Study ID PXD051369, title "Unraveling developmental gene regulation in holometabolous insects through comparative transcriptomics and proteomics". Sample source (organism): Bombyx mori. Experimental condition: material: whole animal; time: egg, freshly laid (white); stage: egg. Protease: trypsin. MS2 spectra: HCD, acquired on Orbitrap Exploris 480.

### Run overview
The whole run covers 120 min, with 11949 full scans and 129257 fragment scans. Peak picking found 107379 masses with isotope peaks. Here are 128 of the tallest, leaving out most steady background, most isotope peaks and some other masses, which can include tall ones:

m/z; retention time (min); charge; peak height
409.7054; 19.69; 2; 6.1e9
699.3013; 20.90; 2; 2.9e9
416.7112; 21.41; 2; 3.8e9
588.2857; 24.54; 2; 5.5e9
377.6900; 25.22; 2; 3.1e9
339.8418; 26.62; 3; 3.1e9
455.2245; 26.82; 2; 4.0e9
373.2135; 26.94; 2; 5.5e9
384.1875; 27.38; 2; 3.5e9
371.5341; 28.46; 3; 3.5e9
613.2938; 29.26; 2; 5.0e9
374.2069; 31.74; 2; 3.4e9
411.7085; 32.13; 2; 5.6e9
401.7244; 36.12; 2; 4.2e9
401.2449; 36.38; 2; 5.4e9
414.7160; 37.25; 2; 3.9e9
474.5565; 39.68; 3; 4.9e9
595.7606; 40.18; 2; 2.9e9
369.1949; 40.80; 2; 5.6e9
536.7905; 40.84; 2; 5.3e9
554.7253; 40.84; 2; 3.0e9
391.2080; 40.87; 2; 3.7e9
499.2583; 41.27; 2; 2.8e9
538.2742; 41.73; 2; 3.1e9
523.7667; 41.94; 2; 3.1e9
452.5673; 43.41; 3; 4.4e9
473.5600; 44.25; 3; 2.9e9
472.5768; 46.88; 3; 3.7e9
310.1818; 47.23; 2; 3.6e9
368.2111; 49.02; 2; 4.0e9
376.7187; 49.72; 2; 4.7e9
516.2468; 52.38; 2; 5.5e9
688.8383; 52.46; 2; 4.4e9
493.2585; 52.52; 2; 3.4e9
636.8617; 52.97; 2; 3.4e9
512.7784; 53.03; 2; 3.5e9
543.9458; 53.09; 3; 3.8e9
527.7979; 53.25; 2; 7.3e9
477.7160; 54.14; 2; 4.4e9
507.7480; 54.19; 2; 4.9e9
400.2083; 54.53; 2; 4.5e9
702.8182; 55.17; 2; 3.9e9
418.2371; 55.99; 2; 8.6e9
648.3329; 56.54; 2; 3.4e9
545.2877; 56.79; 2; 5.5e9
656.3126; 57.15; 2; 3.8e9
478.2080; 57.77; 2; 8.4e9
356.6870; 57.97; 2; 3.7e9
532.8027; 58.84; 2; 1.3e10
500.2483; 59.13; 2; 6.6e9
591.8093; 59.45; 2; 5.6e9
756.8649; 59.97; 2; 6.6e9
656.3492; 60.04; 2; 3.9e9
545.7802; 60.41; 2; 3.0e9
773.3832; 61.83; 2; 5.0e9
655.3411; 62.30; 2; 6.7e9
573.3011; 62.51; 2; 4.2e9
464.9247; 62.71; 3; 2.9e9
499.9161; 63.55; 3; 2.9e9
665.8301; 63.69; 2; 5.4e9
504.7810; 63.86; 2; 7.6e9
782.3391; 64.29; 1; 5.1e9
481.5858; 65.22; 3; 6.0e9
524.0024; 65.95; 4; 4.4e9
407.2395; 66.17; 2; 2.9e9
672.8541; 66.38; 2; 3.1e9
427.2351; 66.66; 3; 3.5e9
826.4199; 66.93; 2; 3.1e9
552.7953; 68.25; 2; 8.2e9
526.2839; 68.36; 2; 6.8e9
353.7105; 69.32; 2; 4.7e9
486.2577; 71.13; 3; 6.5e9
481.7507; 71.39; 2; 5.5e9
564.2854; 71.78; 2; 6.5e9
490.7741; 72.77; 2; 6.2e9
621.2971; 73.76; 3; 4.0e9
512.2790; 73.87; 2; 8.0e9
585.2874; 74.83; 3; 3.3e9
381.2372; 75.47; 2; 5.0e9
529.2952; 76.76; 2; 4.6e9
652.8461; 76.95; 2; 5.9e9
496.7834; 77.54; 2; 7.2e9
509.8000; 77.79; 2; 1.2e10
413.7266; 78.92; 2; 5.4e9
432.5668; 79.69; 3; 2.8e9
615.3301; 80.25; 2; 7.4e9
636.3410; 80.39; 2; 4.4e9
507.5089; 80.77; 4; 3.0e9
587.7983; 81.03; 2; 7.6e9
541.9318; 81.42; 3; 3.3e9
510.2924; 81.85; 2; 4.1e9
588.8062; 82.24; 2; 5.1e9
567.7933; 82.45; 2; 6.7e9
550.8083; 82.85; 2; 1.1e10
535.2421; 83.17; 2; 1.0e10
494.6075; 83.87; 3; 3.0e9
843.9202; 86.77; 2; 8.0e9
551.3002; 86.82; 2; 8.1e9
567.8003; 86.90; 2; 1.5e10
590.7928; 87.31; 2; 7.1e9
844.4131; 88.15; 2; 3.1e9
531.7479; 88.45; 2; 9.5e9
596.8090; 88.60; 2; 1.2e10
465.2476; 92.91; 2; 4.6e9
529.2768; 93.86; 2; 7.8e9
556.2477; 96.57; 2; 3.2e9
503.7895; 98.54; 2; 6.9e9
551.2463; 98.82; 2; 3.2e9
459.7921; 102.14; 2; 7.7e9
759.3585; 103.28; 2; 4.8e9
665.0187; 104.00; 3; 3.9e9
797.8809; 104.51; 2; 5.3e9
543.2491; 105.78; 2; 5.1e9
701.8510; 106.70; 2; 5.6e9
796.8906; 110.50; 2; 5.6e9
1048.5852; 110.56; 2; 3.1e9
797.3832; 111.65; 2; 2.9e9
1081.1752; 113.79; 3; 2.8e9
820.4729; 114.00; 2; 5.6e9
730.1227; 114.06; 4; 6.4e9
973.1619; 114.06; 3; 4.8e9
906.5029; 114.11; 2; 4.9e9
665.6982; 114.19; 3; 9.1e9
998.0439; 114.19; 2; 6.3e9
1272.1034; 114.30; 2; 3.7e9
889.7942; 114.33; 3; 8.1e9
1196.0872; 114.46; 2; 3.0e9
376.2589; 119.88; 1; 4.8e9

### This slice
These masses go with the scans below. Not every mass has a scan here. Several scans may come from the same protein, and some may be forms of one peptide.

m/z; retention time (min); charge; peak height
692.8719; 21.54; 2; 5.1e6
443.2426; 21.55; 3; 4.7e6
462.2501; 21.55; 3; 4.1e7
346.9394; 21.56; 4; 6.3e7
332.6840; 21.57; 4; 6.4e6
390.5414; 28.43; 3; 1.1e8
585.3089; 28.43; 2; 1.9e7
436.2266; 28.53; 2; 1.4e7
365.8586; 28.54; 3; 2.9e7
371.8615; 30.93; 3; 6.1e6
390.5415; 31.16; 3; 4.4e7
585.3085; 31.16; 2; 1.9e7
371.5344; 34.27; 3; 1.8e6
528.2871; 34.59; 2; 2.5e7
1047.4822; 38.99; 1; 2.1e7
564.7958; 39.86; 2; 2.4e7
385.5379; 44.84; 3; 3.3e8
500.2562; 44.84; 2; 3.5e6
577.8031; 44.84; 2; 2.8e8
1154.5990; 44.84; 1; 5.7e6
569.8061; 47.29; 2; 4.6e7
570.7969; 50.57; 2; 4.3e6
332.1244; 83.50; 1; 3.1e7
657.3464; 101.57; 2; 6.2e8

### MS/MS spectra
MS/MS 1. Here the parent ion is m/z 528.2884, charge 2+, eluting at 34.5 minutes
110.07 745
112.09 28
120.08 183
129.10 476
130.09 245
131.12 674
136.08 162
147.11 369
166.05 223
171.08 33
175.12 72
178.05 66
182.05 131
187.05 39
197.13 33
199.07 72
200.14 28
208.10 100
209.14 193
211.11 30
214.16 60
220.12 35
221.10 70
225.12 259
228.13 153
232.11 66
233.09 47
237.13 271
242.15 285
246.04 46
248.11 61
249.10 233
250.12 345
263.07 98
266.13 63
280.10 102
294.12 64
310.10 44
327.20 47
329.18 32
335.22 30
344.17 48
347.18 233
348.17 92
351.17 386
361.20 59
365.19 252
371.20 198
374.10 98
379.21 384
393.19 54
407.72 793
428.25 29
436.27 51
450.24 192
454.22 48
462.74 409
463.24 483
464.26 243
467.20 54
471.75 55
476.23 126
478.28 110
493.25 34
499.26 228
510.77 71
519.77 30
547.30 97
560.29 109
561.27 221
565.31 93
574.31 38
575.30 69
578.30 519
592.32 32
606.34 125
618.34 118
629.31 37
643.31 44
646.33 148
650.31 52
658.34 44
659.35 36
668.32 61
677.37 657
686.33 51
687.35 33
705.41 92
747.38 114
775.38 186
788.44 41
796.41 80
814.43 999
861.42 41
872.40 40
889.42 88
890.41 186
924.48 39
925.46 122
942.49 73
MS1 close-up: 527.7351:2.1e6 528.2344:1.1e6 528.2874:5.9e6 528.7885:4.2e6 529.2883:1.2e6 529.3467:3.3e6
Matched peaks:
y1 +K 147.11
y2 +C 250.12
y3 +T 351.17
y4 +V 450.24
y5 +Q 578.30
y6 +V 677.37
y7 +H 814.43
y7(2+) 407.72
y8 +Q 942.49
y8(2+) 471.75
b2 +IQ 242.15
b3 +H 379.21
b4 +V 478.28
b5 +Q 606.34
b6 +V 705.41
y1-H2O 129.10
y1-NH3 130.09
y2-H2O 232.11
y2-NH3 233.09
y5-H2O 560.29
y5-NH3 561.27
y7-H2O 796.41
y8-H2O 924.48
y8-NH3 925.46
y8-H2O(2+) 462.74
y8-NH3(2+) 463.24
b2-NH3 225.12
b3-H2O 361.20
b7-H2O 788.44
a2 214.16
p-NH3(2+) 519.77
VQ-CO internal 200.14
HV-CO internal 209.14
VQ internal 228.13
HV internal 237.13
QH internal 266.13
VQV internal 327.20
QVT internal 329.18
QHV internal 365.19
VQVT internal 428.25
HVQV internal 464.26
QHVQ internal 493.25
H immonium 110.07
Ranking:
#1 IQHVQVTCK 0.99
Source protein: Vitellogenin (VG, Q27309)

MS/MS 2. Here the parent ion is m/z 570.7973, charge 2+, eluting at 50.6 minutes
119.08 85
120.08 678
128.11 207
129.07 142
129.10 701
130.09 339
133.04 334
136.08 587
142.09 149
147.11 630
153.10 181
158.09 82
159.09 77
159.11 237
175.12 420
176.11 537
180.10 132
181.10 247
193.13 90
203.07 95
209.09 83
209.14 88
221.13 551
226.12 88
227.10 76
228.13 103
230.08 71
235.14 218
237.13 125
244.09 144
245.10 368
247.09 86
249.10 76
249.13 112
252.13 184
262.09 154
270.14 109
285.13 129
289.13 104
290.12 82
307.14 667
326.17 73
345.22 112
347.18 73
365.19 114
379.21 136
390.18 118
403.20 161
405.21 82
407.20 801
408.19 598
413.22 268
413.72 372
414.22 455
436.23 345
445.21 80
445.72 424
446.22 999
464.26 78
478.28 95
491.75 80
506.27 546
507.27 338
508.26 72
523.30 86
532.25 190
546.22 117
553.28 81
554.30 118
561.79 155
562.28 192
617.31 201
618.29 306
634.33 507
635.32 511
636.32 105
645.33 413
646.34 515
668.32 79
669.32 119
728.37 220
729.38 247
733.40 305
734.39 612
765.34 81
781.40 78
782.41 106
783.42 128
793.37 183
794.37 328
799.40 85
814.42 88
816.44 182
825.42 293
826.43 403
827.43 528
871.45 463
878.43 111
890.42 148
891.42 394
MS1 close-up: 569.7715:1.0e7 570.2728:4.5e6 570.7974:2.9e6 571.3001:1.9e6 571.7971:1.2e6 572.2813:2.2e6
Matched peaks:
y1 +K 147.11
y2 +C(+57.02) 307.14
y3 +T 408.19
y5 +QV 635.32
y6 +V 734.39
y7 +H 871.45
y7(2+) 436.23
b1 +(+27.99)-I 142.09
b2 +Q 270.14
b3 +H 407.20
b4 +V 506.27
b5 +Q 634.33
b6 +V 733.40
y1-H2O 129.10
y1-NH3 130.09
y2-NH3 290.12
y5-NH3 618.29
y8-NH3(2+) 491.75
b2-H2O 252.13
b3-NH3 390.18
b5-NH3 617.31
b7-H2O 816.44
a3 379.21
a4 478.28
p-H2O(2+) 561.79
p-NH3(2+) 562.28
QHV internal 365.19
C(cam) immonium 133.04
Ranking:
#1 (+27.99)-IQHVQVTC(+57.02)K 0.90
Source protein: Vitellogenin (VG, Q27309)

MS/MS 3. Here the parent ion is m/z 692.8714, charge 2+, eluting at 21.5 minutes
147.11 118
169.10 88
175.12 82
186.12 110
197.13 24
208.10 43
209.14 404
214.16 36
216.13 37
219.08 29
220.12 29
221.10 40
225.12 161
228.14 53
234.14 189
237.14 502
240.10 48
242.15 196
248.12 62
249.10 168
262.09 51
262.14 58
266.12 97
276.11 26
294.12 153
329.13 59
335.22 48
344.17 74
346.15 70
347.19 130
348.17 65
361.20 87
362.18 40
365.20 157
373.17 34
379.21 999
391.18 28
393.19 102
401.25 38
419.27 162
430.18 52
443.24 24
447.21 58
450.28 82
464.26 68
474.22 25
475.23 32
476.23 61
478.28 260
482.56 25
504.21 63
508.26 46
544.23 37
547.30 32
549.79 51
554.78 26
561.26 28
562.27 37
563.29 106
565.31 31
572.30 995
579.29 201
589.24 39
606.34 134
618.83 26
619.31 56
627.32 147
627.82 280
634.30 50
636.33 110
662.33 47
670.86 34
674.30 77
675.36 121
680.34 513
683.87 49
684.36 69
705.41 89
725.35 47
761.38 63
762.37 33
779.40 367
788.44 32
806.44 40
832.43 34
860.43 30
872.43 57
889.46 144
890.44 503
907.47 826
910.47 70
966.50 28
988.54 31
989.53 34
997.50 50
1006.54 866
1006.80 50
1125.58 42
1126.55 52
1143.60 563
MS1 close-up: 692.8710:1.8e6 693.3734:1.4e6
Compared with scan 1, this peptide measures about 329.17 Da heavier. Recurring here: scan 1's b2, b3, b4, b5, b6 and y1. Moved by the same mass: that scan's y2 to 579.29 (y4 here), y3 to 680.34 (y5 here), y4 to 779.40 (y6 here), y5 to 907.47 (y7 here), y6 to 1006.54 (y8 here).
Matched peaks:
y1 +K 147.11
y2 +S 234.14
y3 +K(+57.02) 419.27
y4 +C(+57.02) 579.29
y5 +T 680.34
y6 +V 779.40
y7 +Q 907.47
y8 +V 1006.54
y9 +H 1143.60
y9(2+) 572.30
y10(2+) +Q 636.33
b2 +IQ 242.15
b3 +H 379.21
b4 +V 478.28
b5 +Q 606.34
b6 +V 705.41
y2-H2O 216.13
y3-H2O 401.25
y4-NH3 562.27
y5-H2O 662.33
y7-H2O 889.46
y7-NH3 890.44
y9-H2O 1125.58
y10-H2O(2+) 627.32
y10-NH3(2+) 627.82
b2-NH3 225.12
b3-H2O 361.20
b3-NH3 362.18
b7-H2O 788.44
b8-NH3(2+) 475.23
a2 214.16
a4 450.28
p-H2O(2+) 683.87
p-NH3(2+) 684.36
HV-CO internal 209.14
VQ internal 228.14
HV internal 237.14
TC(+57.02) internal 262.09
QH internal 266.12
C(+57.02)K(+57.02) internal 346.15
QHV internal 365.20
TC(+57.02)K(+57.02) internal 447.21
HVQV internal 464.26
Ranking:
#1 IQHVQVTC(+57.02)K(+57.02)SK 0.90
Source protein: Vitellogenin (VG, Q27309)

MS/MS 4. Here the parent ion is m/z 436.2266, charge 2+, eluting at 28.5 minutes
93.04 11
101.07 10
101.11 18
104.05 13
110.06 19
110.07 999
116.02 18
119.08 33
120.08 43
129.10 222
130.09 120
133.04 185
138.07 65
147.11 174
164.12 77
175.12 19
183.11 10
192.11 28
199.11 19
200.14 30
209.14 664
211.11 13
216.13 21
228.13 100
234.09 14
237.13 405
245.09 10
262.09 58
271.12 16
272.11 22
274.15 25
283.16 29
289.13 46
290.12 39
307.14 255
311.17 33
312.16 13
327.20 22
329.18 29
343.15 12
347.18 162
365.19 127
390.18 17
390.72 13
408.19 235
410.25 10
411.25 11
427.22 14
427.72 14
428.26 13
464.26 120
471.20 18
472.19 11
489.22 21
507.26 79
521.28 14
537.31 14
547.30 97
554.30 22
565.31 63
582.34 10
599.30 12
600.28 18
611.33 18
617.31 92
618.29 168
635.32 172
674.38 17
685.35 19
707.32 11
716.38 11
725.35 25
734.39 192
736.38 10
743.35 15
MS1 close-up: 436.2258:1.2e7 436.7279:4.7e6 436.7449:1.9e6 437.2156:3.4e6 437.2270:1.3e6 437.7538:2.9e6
Relative to scan 2, this peptide measures about 269.14 Da lighter. Recurring here: scan 2's y1, y2, y3, y5 and y6. Moved by the same mass: that scan's b4 to 237.13 (b2 here), b5 to 365.19 (b3 here), b6 to 464.26 (b4 here).
Matched peaks:
y1 +K 147.11
y2 +C(+57.02) 307.14
y3 +T 408.19
y4 +V 507.26
y5 +Q 635.32
y6 +V 734.39
b2 +HV 237.13
b3 +Q 365.19
b4 +V 464.26
b5 +T 565.31
b5(2+) 283.16
y1-H2O 129.10
y1-NH3 130.09
y2-H2O 289.13
y2-NH3 290.12
y3-H2O 390.18
y5-H2O 617.31
y5-NH3 618.29
y6-H2O 716.38
b3-H2O 347.18
b5-H2O 547.30
b5-H2O(2+) 274.15
b6-H2O 707.32
a2 209.14
a5 537.31
p-H2O(2+) 427.22
VQ-CO internal 200.14
VQ internal 228.13
TC(+57.02)-CO internal 234.09
TC(+57.02) internal 262.09
QVT-H2O internal 311.17
VQV internal 327.20
QVT internal 329.18
Q immonium 101.07
K immonium 101.11
H immonium 110.07
C(cam) immonium 133.04
p-H2O(2+)+i 427.72
Ranking:
#1 HVQVTC(+57.02)K 0.99
Source protein: Vitellogenin (VG, Q27309)

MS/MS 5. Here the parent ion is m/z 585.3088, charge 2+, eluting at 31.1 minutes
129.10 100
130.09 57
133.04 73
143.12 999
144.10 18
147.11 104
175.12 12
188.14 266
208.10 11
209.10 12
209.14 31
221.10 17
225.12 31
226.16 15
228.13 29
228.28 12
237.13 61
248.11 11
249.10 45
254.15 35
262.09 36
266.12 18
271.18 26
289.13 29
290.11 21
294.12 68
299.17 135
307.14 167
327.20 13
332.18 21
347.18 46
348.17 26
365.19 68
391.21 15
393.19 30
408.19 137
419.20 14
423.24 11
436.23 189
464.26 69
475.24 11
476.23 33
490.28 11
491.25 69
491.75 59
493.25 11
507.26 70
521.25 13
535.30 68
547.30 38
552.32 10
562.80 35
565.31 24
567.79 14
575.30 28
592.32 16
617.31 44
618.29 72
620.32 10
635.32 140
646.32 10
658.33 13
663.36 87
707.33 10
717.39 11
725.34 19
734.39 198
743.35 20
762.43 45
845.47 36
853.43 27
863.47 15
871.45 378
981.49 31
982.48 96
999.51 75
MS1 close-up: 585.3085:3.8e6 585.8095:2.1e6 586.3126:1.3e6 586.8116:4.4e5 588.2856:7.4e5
Against scan 2, the neutral mass is about 29.02 Da heavier. The peaks in common include scan 2's y1, y2, y3, y5, y6 and y7. Shifted by that mass: scan 2's b2 to 299.17, b3 to 436.23, b4 to 535.30, b5 to 663.36, b6 to 762.43.
Matched peaks:
y1 +K 147.11
y2 +C(+57.02) 307.14
y3 +T 408.19
y4 +V 507.26
y5 +Q 635.32
y6 +V 734.39
y7 +H 871.45
y8 +Q 999.51
b2 +(+57.02)-IQ 299.17
b3 +H 436.23
b4 +V 535.30
b5 +Q 663.36
b5(2+) 332.18
b6 +V 762.43
b7 +T 863.47
y1-H2O 129.10
y1-NH3 130.09
y2-H2O 289.13
y2-NH3 290.11
y5-H2O 617.31
y5-NH3 618.29
y7-H2O 853.43
y8-H2O 981.49
y8-NH3 982.48
y8-H2O(2+) 491.25
y8-NH3(2+) 491.75
b3-NH3 419.20
b7-H2O 845.47
b7-H2O(2+) 423.24
a1 143.12
a2 271.18
HV-CO internal 209.14
VQ internal 228.13
HV internal 237.13
TC(+57.02) internal 262.09
QH internal 266.12
VQV internal 327.20
QHV internal 365.19
HVQV internal 464.26
QHVQ internal 493.25
C(cam) immonium 133.04
Ranking:
#1 (+57.02)-IQHVQVTC(+57.02)K 0.90
Source protein: Vitellogenin (VG, Q27309)

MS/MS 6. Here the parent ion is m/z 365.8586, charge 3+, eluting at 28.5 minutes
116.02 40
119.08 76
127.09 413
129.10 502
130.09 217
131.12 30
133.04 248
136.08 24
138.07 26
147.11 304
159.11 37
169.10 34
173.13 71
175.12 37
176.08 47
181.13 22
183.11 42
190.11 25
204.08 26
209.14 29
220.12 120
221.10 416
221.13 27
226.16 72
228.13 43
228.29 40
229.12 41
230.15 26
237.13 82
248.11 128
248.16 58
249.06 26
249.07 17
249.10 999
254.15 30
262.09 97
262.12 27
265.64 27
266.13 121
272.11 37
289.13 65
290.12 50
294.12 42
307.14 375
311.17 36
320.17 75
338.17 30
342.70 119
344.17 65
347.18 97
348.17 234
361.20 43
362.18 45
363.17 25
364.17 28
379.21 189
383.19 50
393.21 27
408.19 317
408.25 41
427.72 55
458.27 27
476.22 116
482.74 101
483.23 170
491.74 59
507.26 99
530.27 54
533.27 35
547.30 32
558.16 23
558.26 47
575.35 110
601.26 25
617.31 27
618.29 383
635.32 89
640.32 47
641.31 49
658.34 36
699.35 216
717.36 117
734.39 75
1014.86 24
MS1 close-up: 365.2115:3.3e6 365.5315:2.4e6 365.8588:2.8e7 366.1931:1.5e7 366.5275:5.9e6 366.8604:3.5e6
Against scan 1, this peptide measures about 39.99 Da heavier. Recurring here: that scan's b3 and y1. Moved by the same mass, divided by the ion's charge: scan 1's y5 to 618.29, y6 to 717.36, y7(2+) to 427.72, y8(2+) to 491.74.
Matched peaks:
y1 +K 147.11
y2 +C(+57.02) 307.14
y3 +T 408.19
y4 +V 507.26
y5 +Q(-17.03) 618.29
y6 +V 717.36
y7(2+) +H 427.72
y8(2+) +Q 491.74
b3 +IQH 379.21
b3(2+) 190.11
y1-H2O 129.10
y1-NH3 130.09
y2-H2O 289.13
y2-NH3 290.12
y5-NH3 601.26
y6-H2O 699.35
y8-H2O(2+) 482.74
y8-NH3(2+) 483.23
b3-H2O 361.20
b3-NH3 362.18
HVQ(-17.03) internal 348.17
C(cam) immonium 133.04
Ranking:
#1 IQHVQ(-17.03)VTC(+57.02)K 0.60
Source protein: Vitellogenin (VG, Q27309), if the peptide is right

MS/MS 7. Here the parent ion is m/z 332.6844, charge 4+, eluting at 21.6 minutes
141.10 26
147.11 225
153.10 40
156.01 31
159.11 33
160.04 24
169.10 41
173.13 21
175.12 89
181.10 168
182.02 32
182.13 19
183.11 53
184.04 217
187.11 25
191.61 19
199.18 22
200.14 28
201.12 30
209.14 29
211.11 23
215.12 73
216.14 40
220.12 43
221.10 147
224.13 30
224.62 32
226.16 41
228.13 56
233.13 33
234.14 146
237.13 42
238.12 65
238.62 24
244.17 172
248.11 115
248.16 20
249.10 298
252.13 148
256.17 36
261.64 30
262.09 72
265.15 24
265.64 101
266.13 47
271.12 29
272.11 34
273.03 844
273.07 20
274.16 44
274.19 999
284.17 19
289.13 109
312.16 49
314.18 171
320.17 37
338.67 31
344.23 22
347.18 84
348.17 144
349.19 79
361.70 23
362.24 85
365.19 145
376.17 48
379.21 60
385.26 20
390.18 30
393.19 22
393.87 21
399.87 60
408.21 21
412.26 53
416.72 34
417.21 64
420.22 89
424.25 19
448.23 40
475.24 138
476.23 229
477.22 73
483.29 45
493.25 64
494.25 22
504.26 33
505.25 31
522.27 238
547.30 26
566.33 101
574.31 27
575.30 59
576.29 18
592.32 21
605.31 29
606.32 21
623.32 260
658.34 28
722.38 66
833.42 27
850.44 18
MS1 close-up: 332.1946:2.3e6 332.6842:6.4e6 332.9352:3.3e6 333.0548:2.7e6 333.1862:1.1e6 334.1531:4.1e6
Against scan 3, the neutral mass is about 57.02 Da lighter. Shared peaks include scan 3's b3, y1 and y2. Shifted by that mass: scan 3's y3 to 362.24, y4 to 522.27, y5 to 623.32, y6 to 722.38, y7 to 850.44.
Matched peaks:
y1 +K 147.11
y2 +S 234.14
y3 +K 362.24
y4 +C(+57.02) 522.27
y4(2+) 261.64
y5 +T 623.32
y5(2+) 312.16
y6 +V 722.38
y6(2+) 361.70
y7 +Q 850.44
b3 +IQH 379.21
y2-H2O 216.14
y3-H2O 344.23
y4-H2O 504.26
y4-NH3 505.25
y5-H2O 605.31
y7-NH3 833.42
y7-H2O(2+) 416.72
y7-NH3(2+) 417.21
Ranking:
#1 IQHVQVTC(+57.02)KSK 0.99
Source protein: Vitellogenin (VG, Q27309)

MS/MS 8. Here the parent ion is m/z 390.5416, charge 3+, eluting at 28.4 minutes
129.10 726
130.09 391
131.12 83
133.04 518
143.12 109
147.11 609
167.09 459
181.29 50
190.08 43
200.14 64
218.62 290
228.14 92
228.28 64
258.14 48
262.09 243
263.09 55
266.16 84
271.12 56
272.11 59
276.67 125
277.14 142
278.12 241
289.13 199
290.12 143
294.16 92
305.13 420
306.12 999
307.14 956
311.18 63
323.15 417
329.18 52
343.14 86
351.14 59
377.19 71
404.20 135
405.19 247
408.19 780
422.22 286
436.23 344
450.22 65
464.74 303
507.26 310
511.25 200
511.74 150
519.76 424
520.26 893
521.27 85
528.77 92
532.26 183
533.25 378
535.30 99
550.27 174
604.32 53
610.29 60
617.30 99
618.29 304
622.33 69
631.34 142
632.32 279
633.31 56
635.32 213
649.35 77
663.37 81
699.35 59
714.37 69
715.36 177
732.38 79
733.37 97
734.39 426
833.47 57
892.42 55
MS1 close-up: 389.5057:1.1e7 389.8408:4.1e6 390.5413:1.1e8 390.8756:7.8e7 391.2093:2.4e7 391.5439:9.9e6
The same neutral mass as scan 5, in a different charge state, but 3 min earlier. A modification may sit on another residue here, which would move the fragments between the two sites. Recurring here: scan 5's b3, b4, y1, y2, y3, y4, y5 and y6.
Matched peaks:
y1 +K 147.11
y2 +C(+57.02) 307.14
y3 +T 408.19
y4 +V 507.26
y5 +Q 635.32
y6 +V 734.39
y7(2+) +H(+57.02) 464.74
y8(2+) +Q 528.77
b3 +IQH(+57.02) 436.23
b3(2+) 218.62
b4 +V 535.30
y1-H2O 129.10
y1-NH3 130.09
y2-H2O 289.13
y2-NH3 290.12
y5-H2O 617.30
y5-NH3 618.29
y8-H2O(2+) 519.76
y8-NH3(2+) 520.26
VQ-CO internal 200.14
VQ internal 228.14
TC(+57.02) internal 262.09
H(+57.02)V-CO internal 266.16
H(+57.02)V internal 294.16
QH(+57.02) internal 323.15
QVT internal 329.18
QH(+57.02)V internal 422.22
QH(+57.02)VQ internal 550.27
C(cam) immonium 133.04
Ranking:
#1 IQH(+57.02)VQVTC(+57.02)K 0.85
Source protein: Vitellogenin (VG, Q27309)

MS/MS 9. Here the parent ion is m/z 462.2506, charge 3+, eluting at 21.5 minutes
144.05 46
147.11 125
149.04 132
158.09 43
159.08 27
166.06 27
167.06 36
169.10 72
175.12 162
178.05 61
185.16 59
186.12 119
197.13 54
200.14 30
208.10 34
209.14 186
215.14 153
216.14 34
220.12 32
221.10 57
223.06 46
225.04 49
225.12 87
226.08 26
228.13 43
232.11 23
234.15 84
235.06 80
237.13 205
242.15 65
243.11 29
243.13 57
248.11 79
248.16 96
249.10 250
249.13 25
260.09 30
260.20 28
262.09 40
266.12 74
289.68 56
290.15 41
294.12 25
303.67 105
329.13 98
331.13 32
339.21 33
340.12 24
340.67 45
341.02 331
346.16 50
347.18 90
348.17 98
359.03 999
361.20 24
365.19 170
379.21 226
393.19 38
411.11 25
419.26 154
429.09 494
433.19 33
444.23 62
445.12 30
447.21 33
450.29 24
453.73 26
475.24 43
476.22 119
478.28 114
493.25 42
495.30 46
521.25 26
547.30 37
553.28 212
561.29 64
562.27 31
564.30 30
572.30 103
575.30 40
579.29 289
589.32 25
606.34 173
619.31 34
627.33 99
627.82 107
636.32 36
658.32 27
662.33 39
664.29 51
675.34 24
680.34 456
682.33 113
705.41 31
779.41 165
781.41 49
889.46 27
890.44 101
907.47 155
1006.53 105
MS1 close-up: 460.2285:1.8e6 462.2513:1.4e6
Same neutral mass as scan 3, at another charge and at about the same time. Shared peaks include that scan's y2, y3, y4, y5, y6, y7, y8 and y9(2+).
Matched peaks:
y1 +K 147.11
y2 +S 234.15
y3 +K(+57.02) 419.26
y4 +C(+57.02) 579.29
y4(2+) 290.15
y5 +T 680.34
y5(2+) 340.67
y6 +V 779.41
y7 +Q 907.47
y8 +V 1006.53
y9(2+) +H 572.30
b2 +IQ 242.15
b3 +H 379.21
b4 +V 478.28
b5 +Q 606.34
b5(2+) 303.67
b6 +V 705.41
y2-H2O 216.14
y4-H2O 561.29
y4-NH3 562.27
y5-H2O 662.33
y7-H2O 889.46
y7-NH3 890.44
y10-H2O(2+) 627.33
y10-NH3(2+) 627.82
b2-NH3 225.12
b3-H2O 361.20
b8-NH3(2+) 475.24
QHV internal 365.19
C(+57.02)K(+57.02)S internal 433.19
TC(+57.02)K(+57.02) internal 447.21
QHVQ internal 493.25
Ranking:
#1 IQHVQVTC(+57.02)K(+57.02)SK 0.90
Source protein: Vitellogenin (VG, Q27309)

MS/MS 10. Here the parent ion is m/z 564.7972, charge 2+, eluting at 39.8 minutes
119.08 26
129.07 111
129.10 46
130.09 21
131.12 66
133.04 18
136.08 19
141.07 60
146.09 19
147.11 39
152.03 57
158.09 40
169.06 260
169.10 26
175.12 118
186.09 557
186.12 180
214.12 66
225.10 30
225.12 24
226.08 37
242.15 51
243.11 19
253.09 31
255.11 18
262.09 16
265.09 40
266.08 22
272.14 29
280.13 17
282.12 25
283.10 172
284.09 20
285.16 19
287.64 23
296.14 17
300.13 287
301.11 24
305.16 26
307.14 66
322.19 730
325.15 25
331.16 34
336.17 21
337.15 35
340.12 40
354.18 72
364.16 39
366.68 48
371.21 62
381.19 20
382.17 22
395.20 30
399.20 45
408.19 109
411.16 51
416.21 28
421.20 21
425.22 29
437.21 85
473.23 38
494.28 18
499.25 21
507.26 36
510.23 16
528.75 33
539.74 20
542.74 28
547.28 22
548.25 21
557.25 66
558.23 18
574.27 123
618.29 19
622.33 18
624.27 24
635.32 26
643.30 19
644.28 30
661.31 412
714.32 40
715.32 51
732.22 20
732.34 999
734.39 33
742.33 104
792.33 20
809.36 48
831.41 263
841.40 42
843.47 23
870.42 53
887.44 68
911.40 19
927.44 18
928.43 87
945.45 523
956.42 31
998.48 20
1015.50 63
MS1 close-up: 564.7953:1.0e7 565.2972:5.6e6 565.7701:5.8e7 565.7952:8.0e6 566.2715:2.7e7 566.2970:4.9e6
Matched peaks:
y1 +K 147.11
y2 +C(+57.02) 307.14
y3 +T 408.19
y4 +V 507.26
y5 +Q 635.32
y6 +V 734.39
y7 +H(+15.99) 887.44
y8 +Q 1015.50
b2 +IQ 242.15
b3 +H(+15.99) 395.20
b4 +V 494.28
b5 +Q 622.33
y1-H2O 129.10
y1-NH3 130.09
y5-NH3 618.29
y7-NH3 870.42
y8-NH3 998.48
y8-H2O(2+) 499.25
b2-NH3 225.12
C(cam) immonium 133.04
Ranking:
#1 IQH(+15.99)VQVTC(+57.02)K 0.40
Source protein: Vitellogenin (VG, Q27309), if the peptide is right

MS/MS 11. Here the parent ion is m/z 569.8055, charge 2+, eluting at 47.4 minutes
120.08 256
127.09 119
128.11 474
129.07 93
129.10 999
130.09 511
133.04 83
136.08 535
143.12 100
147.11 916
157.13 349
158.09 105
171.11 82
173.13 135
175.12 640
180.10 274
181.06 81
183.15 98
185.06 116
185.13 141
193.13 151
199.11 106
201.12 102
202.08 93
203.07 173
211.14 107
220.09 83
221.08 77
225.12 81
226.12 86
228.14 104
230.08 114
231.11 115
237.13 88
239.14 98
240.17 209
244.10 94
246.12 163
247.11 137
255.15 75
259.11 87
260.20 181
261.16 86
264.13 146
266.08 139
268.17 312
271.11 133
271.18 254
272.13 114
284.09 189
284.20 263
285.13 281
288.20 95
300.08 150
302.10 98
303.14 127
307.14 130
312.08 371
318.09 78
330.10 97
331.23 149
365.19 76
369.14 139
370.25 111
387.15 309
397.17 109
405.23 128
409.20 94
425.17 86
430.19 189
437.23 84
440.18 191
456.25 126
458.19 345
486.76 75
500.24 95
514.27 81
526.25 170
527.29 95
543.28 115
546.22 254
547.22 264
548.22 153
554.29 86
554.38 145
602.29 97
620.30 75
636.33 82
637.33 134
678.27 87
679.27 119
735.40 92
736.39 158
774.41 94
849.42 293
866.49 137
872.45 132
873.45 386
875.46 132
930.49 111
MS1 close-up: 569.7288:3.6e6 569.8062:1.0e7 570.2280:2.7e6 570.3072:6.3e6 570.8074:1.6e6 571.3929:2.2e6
Matched peaks: none made
Ranking: no confident match

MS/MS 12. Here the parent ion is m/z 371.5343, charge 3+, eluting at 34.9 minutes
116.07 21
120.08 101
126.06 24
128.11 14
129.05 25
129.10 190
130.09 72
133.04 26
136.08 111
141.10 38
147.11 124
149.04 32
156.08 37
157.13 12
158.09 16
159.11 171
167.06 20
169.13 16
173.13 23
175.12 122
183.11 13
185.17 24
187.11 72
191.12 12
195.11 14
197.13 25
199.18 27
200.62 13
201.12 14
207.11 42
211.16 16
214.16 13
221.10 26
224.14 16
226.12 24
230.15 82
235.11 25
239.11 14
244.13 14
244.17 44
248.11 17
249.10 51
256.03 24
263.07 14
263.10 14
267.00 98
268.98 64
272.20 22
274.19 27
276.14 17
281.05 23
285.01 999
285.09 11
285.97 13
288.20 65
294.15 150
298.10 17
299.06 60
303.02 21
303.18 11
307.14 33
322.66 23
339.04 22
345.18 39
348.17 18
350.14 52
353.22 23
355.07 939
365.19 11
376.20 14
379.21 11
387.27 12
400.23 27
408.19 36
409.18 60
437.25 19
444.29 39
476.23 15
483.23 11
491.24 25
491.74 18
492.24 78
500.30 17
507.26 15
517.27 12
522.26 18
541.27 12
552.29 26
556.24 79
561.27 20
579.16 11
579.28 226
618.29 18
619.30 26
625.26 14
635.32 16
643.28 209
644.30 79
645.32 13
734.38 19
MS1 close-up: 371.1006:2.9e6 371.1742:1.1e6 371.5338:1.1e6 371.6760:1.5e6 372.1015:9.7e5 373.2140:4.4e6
Compared with scan 1, the neutral mass is about 57.02 Da heavier. Recurring here: that scan's b3 and y1. Moved by the same mass: scan 1's y2 to 307.14, y3 to 408.19, y4 to 507.26, y5 to 635.32, y6 to 734.38.
Matched peaks:
y1 +K 147.11
y2 +C(+57.02) 307.14
y3 +T 408.19
y4 +V 507.26
y5 +Q 635.32
y6 +V 734.38
b3 +IQH 379.21
y1-H2O 129.10
y1-NH3 130.09
y5-NH3 618.29
y8-NH3(2+) 491.74
b2-H2O 224.14
a2 214.16
C(cam) immonium 133.04
Ranking:
#1 IQHVQVTC(+57.02)K 0.90
Source protein: Vitellogenin (VG, Q27309)

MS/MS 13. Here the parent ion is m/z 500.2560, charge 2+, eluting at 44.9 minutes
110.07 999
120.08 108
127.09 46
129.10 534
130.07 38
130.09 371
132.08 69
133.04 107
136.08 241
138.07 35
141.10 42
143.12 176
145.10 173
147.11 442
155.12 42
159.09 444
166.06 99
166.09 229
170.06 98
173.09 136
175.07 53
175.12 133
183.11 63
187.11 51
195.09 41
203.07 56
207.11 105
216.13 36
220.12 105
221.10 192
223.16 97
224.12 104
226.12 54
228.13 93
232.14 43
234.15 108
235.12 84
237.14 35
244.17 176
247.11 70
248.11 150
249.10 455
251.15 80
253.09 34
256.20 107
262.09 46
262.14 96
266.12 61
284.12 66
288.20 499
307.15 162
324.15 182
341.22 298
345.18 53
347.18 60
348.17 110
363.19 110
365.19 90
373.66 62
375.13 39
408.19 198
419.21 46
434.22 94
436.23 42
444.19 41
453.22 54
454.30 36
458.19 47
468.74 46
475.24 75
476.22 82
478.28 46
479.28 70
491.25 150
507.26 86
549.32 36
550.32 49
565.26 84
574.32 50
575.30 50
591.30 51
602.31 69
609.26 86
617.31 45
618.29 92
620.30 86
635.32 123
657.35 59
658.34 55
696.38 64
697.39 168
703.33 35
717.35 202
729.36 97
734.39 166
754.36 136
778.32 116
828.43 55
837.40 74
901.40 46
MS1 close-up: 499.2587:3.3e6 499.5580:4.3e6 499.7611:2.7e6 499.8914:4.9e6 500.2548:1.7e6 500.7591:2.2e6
Compared with scan 12, this peptide measures about 113.08 Da lighter. Shared peaks include scan 12's y1, y3, y4, y5 and y6. Shifted by that mass: that scan's b3 to 266.12 (b2 here).
Matched peaks:
y1 +K 147.11
y3 +TC(+57.02) 408.19
y4 +V 507.26
y5 +Q 635.32
y6 +V 734.39
y7(2+) +H 436.23
b2 +QH 266.12
b3 +V 365.19
b6(2+) +QVT 347.18
y1-H2O 129.10
y1-NH3 130.09
y5-H2O 617.31
y5-NH3 618.29
y6-NH3 717.35
b2-H2O 248.11
b2-NH3 249.10
b3-NH3 348.17
b4-H2O 475.24
b5-H2O 574.32
b5-NH3 575.30
p-H2O(2+) 491.25
H immonium 110.07
C(cam) immonium 133.04
Ranking:
#1 QHVQVTC(+57.02)K 0.99
Source protein: Vitellogenin (VG, Q27309)

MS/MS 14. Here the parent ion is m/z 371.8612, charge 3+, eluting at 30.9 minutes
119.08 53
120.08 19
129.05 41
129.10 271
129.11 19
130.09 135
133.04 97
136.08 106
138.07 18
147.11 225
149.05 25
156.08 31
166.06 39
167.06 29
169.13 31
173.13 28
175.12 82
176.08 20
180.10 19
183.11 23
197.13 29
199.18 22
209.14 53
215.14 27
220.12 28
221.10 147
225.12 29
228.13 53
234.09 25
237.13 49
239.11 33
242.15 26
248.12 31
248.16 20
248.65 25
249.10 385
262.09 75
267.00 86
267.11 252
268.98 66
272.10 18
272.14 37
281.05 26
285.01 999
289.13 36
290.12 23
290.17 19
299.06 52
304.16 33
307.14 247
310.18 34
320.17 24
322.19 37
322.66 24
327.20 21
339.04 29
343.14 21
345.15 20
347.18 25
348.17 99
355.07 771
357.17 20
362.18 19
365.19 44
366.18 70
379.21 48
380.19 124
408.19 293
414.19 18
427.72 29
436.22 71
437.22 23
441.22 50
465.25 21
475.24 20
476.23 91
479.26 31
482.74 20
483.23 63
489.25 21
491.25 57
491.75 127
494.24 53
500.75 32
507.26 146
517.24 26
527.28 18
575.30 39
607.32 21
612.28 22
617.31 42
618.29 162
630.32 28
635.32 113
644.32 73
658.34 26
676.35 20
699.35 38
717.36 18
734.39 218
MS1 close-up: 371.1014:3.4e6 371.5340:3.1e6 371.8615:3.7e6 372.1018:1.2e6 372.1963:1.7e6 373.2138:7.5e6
Compared with scan 12, this peptide measures about 0.98 Da heavier. The peaks in common include that scan's y1, y2, y3, y4, y5 and y6. Shifted by that mass: that scan's b3 to 380.19.
Matched peaks:
y1 +K 147.11
y2 +C(+57.02) 307.14
y3 +T 408.19
y4 +V 507.26
y5 +Q 635.32
y6 +V 734.39
y7(2+) +H 436.22
y8(2+) +Q(+0.98) 500.75
b3 +IQ(+0.98)H 380.19
b4 +V 479.26
b5 +Q 607.32
b5(2+) 304.16
y1-H2O 129.10
y1-NH3 130.09
y2-H2O 289.13
y2-NH3 290.12
y4-H2O 489.25
y5-H2O 617.31
y5-NH3 618.29
y6-NH3 717.36
y7-NH3(2+) 427.72
y8-H2O(2+) 491.75
b2-H2O 225.12
b3-H2O 362.18
a2 215.14
VQV internal 327.20
HVQ internal 365.19
Q(+0.98)HV internal 366.18
Q(+0.98)HVQ internal 494.24
C(cam) immonium 133.04
Ranking:
#1 IQ(+0.98)HVQVTC(+57.02)K 0.98
Source protein: Vitellogenin (VG, Q27309)

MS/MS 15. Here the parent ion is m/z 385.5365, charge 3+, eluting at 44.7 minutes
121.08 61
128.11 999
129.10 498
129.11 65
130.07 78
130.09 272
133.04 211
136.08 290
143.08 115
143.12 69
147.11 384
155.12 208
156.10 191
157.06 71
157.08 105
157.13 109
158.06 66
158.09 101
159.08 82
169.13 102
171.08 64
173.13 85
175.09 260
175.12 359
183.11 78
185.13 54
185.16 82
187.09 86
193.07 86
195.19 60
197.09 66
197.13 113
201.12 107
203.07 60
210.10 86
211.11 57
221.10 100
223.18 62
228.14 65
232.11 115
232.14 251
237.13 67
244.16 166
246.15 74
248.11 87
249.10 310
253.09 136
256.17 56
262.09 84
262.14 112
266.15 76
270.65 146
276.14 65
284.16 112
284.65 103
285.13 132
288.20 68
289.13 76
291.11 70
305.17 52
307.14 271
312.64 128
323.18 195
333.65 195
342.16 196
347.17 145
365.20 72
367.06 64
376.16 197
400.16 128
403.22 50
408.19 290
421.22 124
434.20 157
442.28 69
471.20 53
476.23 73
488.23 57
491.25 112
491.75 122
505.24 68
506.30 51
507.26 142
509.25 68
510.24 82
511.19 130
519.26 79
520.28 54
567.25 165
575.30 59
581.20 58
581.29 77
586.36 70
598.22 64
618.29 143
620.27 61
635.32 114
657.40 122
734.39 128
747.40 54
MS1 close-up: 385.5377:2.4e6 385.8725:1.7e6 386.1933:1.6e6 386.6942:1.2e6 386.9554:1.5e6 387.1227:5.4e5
Relative to scan 8, this peptide measures about 15.02 Da lighter. The peaks in common include that scan's y1, y2, y3, y4, y5 and y6. Shifted by that mass, divided by the ion's charge: that scan's b3 to 421.22, b3(2+) to 211.11.
Matched peaks:
y1 +K 147.11
y2 +C(+57.02) 307.14
y3 +T 408.19
y4 +V 507.26
y5 +Q 635.32
y6 +V 734.39
b1 +(+42.01)-I 156.10
b2 +Q 284.16
b3 +H 421.22
b3(2+) 211.11
y1-H2O 129.10
y1-NH3 130.09
y2-H2O 289.13
y5-NH3 618.29
y8-H2O(2+) 491.25
y8-NH3(2+) 491.75
b2-H2O 266.15
a1 128.11
a2 256.17
QHV internal 365.20
C(cam) immonium 133.04
a1+i 129.11
Ranking:
#1 (+42.01)-IQHVQVTC(+57.02)K 0.90
Source protein: Vitellogenin (VG, Q27309)

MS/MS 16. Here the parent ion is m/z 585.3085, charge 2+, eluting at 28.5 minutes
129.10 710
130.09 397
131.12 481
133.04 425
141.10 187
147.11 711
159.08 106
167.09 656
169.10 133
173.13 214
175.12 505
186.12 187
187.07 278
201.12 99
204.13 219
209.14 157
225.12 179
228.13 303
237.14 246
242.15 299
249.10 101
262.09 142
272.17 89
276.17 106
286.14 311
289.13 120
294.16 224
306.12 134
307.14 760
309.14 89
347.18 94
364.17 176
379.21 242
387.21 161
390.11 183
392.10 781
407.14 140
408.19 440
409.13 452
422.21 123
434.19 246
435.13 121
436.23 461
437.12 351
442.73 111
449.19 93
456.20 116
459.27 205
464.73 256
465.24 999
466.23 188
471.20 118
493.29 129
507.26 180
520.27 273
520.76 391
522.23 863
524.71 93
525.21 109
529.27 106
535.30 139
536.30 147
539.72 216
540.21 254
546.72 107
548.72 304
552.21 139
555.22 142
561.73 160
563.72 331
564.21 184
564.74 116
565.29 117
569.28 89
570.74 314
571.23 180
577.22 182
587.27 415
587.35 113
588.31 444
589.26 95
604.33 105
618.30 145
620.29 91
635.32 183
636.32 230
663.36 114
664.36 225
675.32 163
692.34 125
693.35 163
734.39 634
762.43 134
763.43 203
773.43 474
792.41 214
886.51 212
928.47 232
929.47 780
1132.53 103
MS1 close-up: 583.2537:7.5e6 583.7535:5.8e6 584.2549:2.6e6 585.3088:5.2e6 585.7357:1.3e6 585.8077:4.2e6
The same neutral mass as scan 8, in a different charge state and at about the same time. Recurring here: scan 8's b4, y1, y2, y3, y4, y5, y6 and y7(2+).
Matched peaks:
y1 +K 147.11
y2 +C(+57.02) 307.14
y3 +T 408.19
y4 +V 507.26
y5 +Q 635.32
y6 +V 734.39
y7 +H(+57.02) 928.47
y7(2+) 464.73
b2 +IQ 242.15
b3 +H(+57.02) 436.23
b4 +V 535.30
b5 +Q 663.36
b6 +V 762.43
y1-H2O 129.10
y1-NH3 130.09
y2-H2O 289.13
b2-NH3 225.12
QH(+57.02)V internal 422.21
C(cam) immonium 133.04
Ranking:
#1 IQH(+57.02)VQVTC(+57.02)K 0.90
Source protein: Vitellogenin (VG, Q27309)

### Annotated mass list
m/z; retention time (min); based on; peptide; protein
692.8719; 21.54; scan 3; IQHVQVTC(+57.02)K(+57.02)SK; VG
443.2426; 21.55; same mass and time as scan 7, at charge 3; IQHVQVTC(+57.02)KSK; VG
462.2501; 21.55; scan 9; IQHVQVTC(+57.02)K(+57.02)SK; VG
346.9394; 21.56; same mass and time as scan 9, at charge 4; IQHVQVTC(+57.02)K(+57.02)SK; VG
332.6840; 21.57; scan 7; IQHVQVTC(+57.02)KSK; VG
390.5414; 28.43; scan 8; IQH(+57.02)VQVTC(+57.02)K; VG
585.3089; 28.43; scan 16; IQH(+57.02)VQVTC(+57.02)K; VG
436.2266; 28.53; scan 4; HVQVTC(+57.02)K; VG
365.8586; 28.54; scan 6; IQHVQ(-17.03)VTC(+57.02)K (uncertain); VG, if the peptide is right
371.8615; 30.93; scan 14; IQ(+0.98)HVQVTC(+57.02)K; VG
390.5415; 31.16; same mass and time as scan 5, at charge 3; (+57.02)-IQHVQVTC(+57.02)K; VG
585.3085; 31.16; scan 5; (+57.02)-IQHVQVTC(+57.02)K; VG
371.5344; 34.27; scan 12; IQHVQVTC(+57.02)K; VG
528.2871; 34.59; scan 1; IQHVQVTCK; VG
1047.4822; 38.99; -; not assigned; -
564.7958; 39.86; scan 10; IQH(+15.99)VQVTC(+57.02)K (only a guess); VG, if the peptide is right
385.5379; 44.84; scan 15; (+42.01)-IQHVQVTC(+57.02)K; VG
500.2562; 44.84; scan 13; QHVQVTC(+57.02)K; VG
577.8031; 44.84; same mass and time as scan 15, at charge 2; (+42.01)-IQHVQVTC(+57.02)K; VG
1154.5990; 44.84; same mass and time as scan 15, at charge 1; (+42.01)-IQHVQVTC(+57.02)K; VG
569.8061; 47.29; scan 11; not assigned; -
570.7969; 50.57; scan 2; (+27.99)-IQHVQVTC(+57.02)K; VG
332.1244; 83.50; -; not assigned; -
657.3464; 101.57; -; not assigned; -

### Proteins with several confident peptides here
- Scans 1, 2, 3, 4, 5, 7, 8, 9, 12, 13, 14, 15 and 16: 4 peptides of Vitellogenin (VG, Q27309). These scans cover residues 1735-1745 of its 1782 residues. Scans 6 and 10 may belong here too.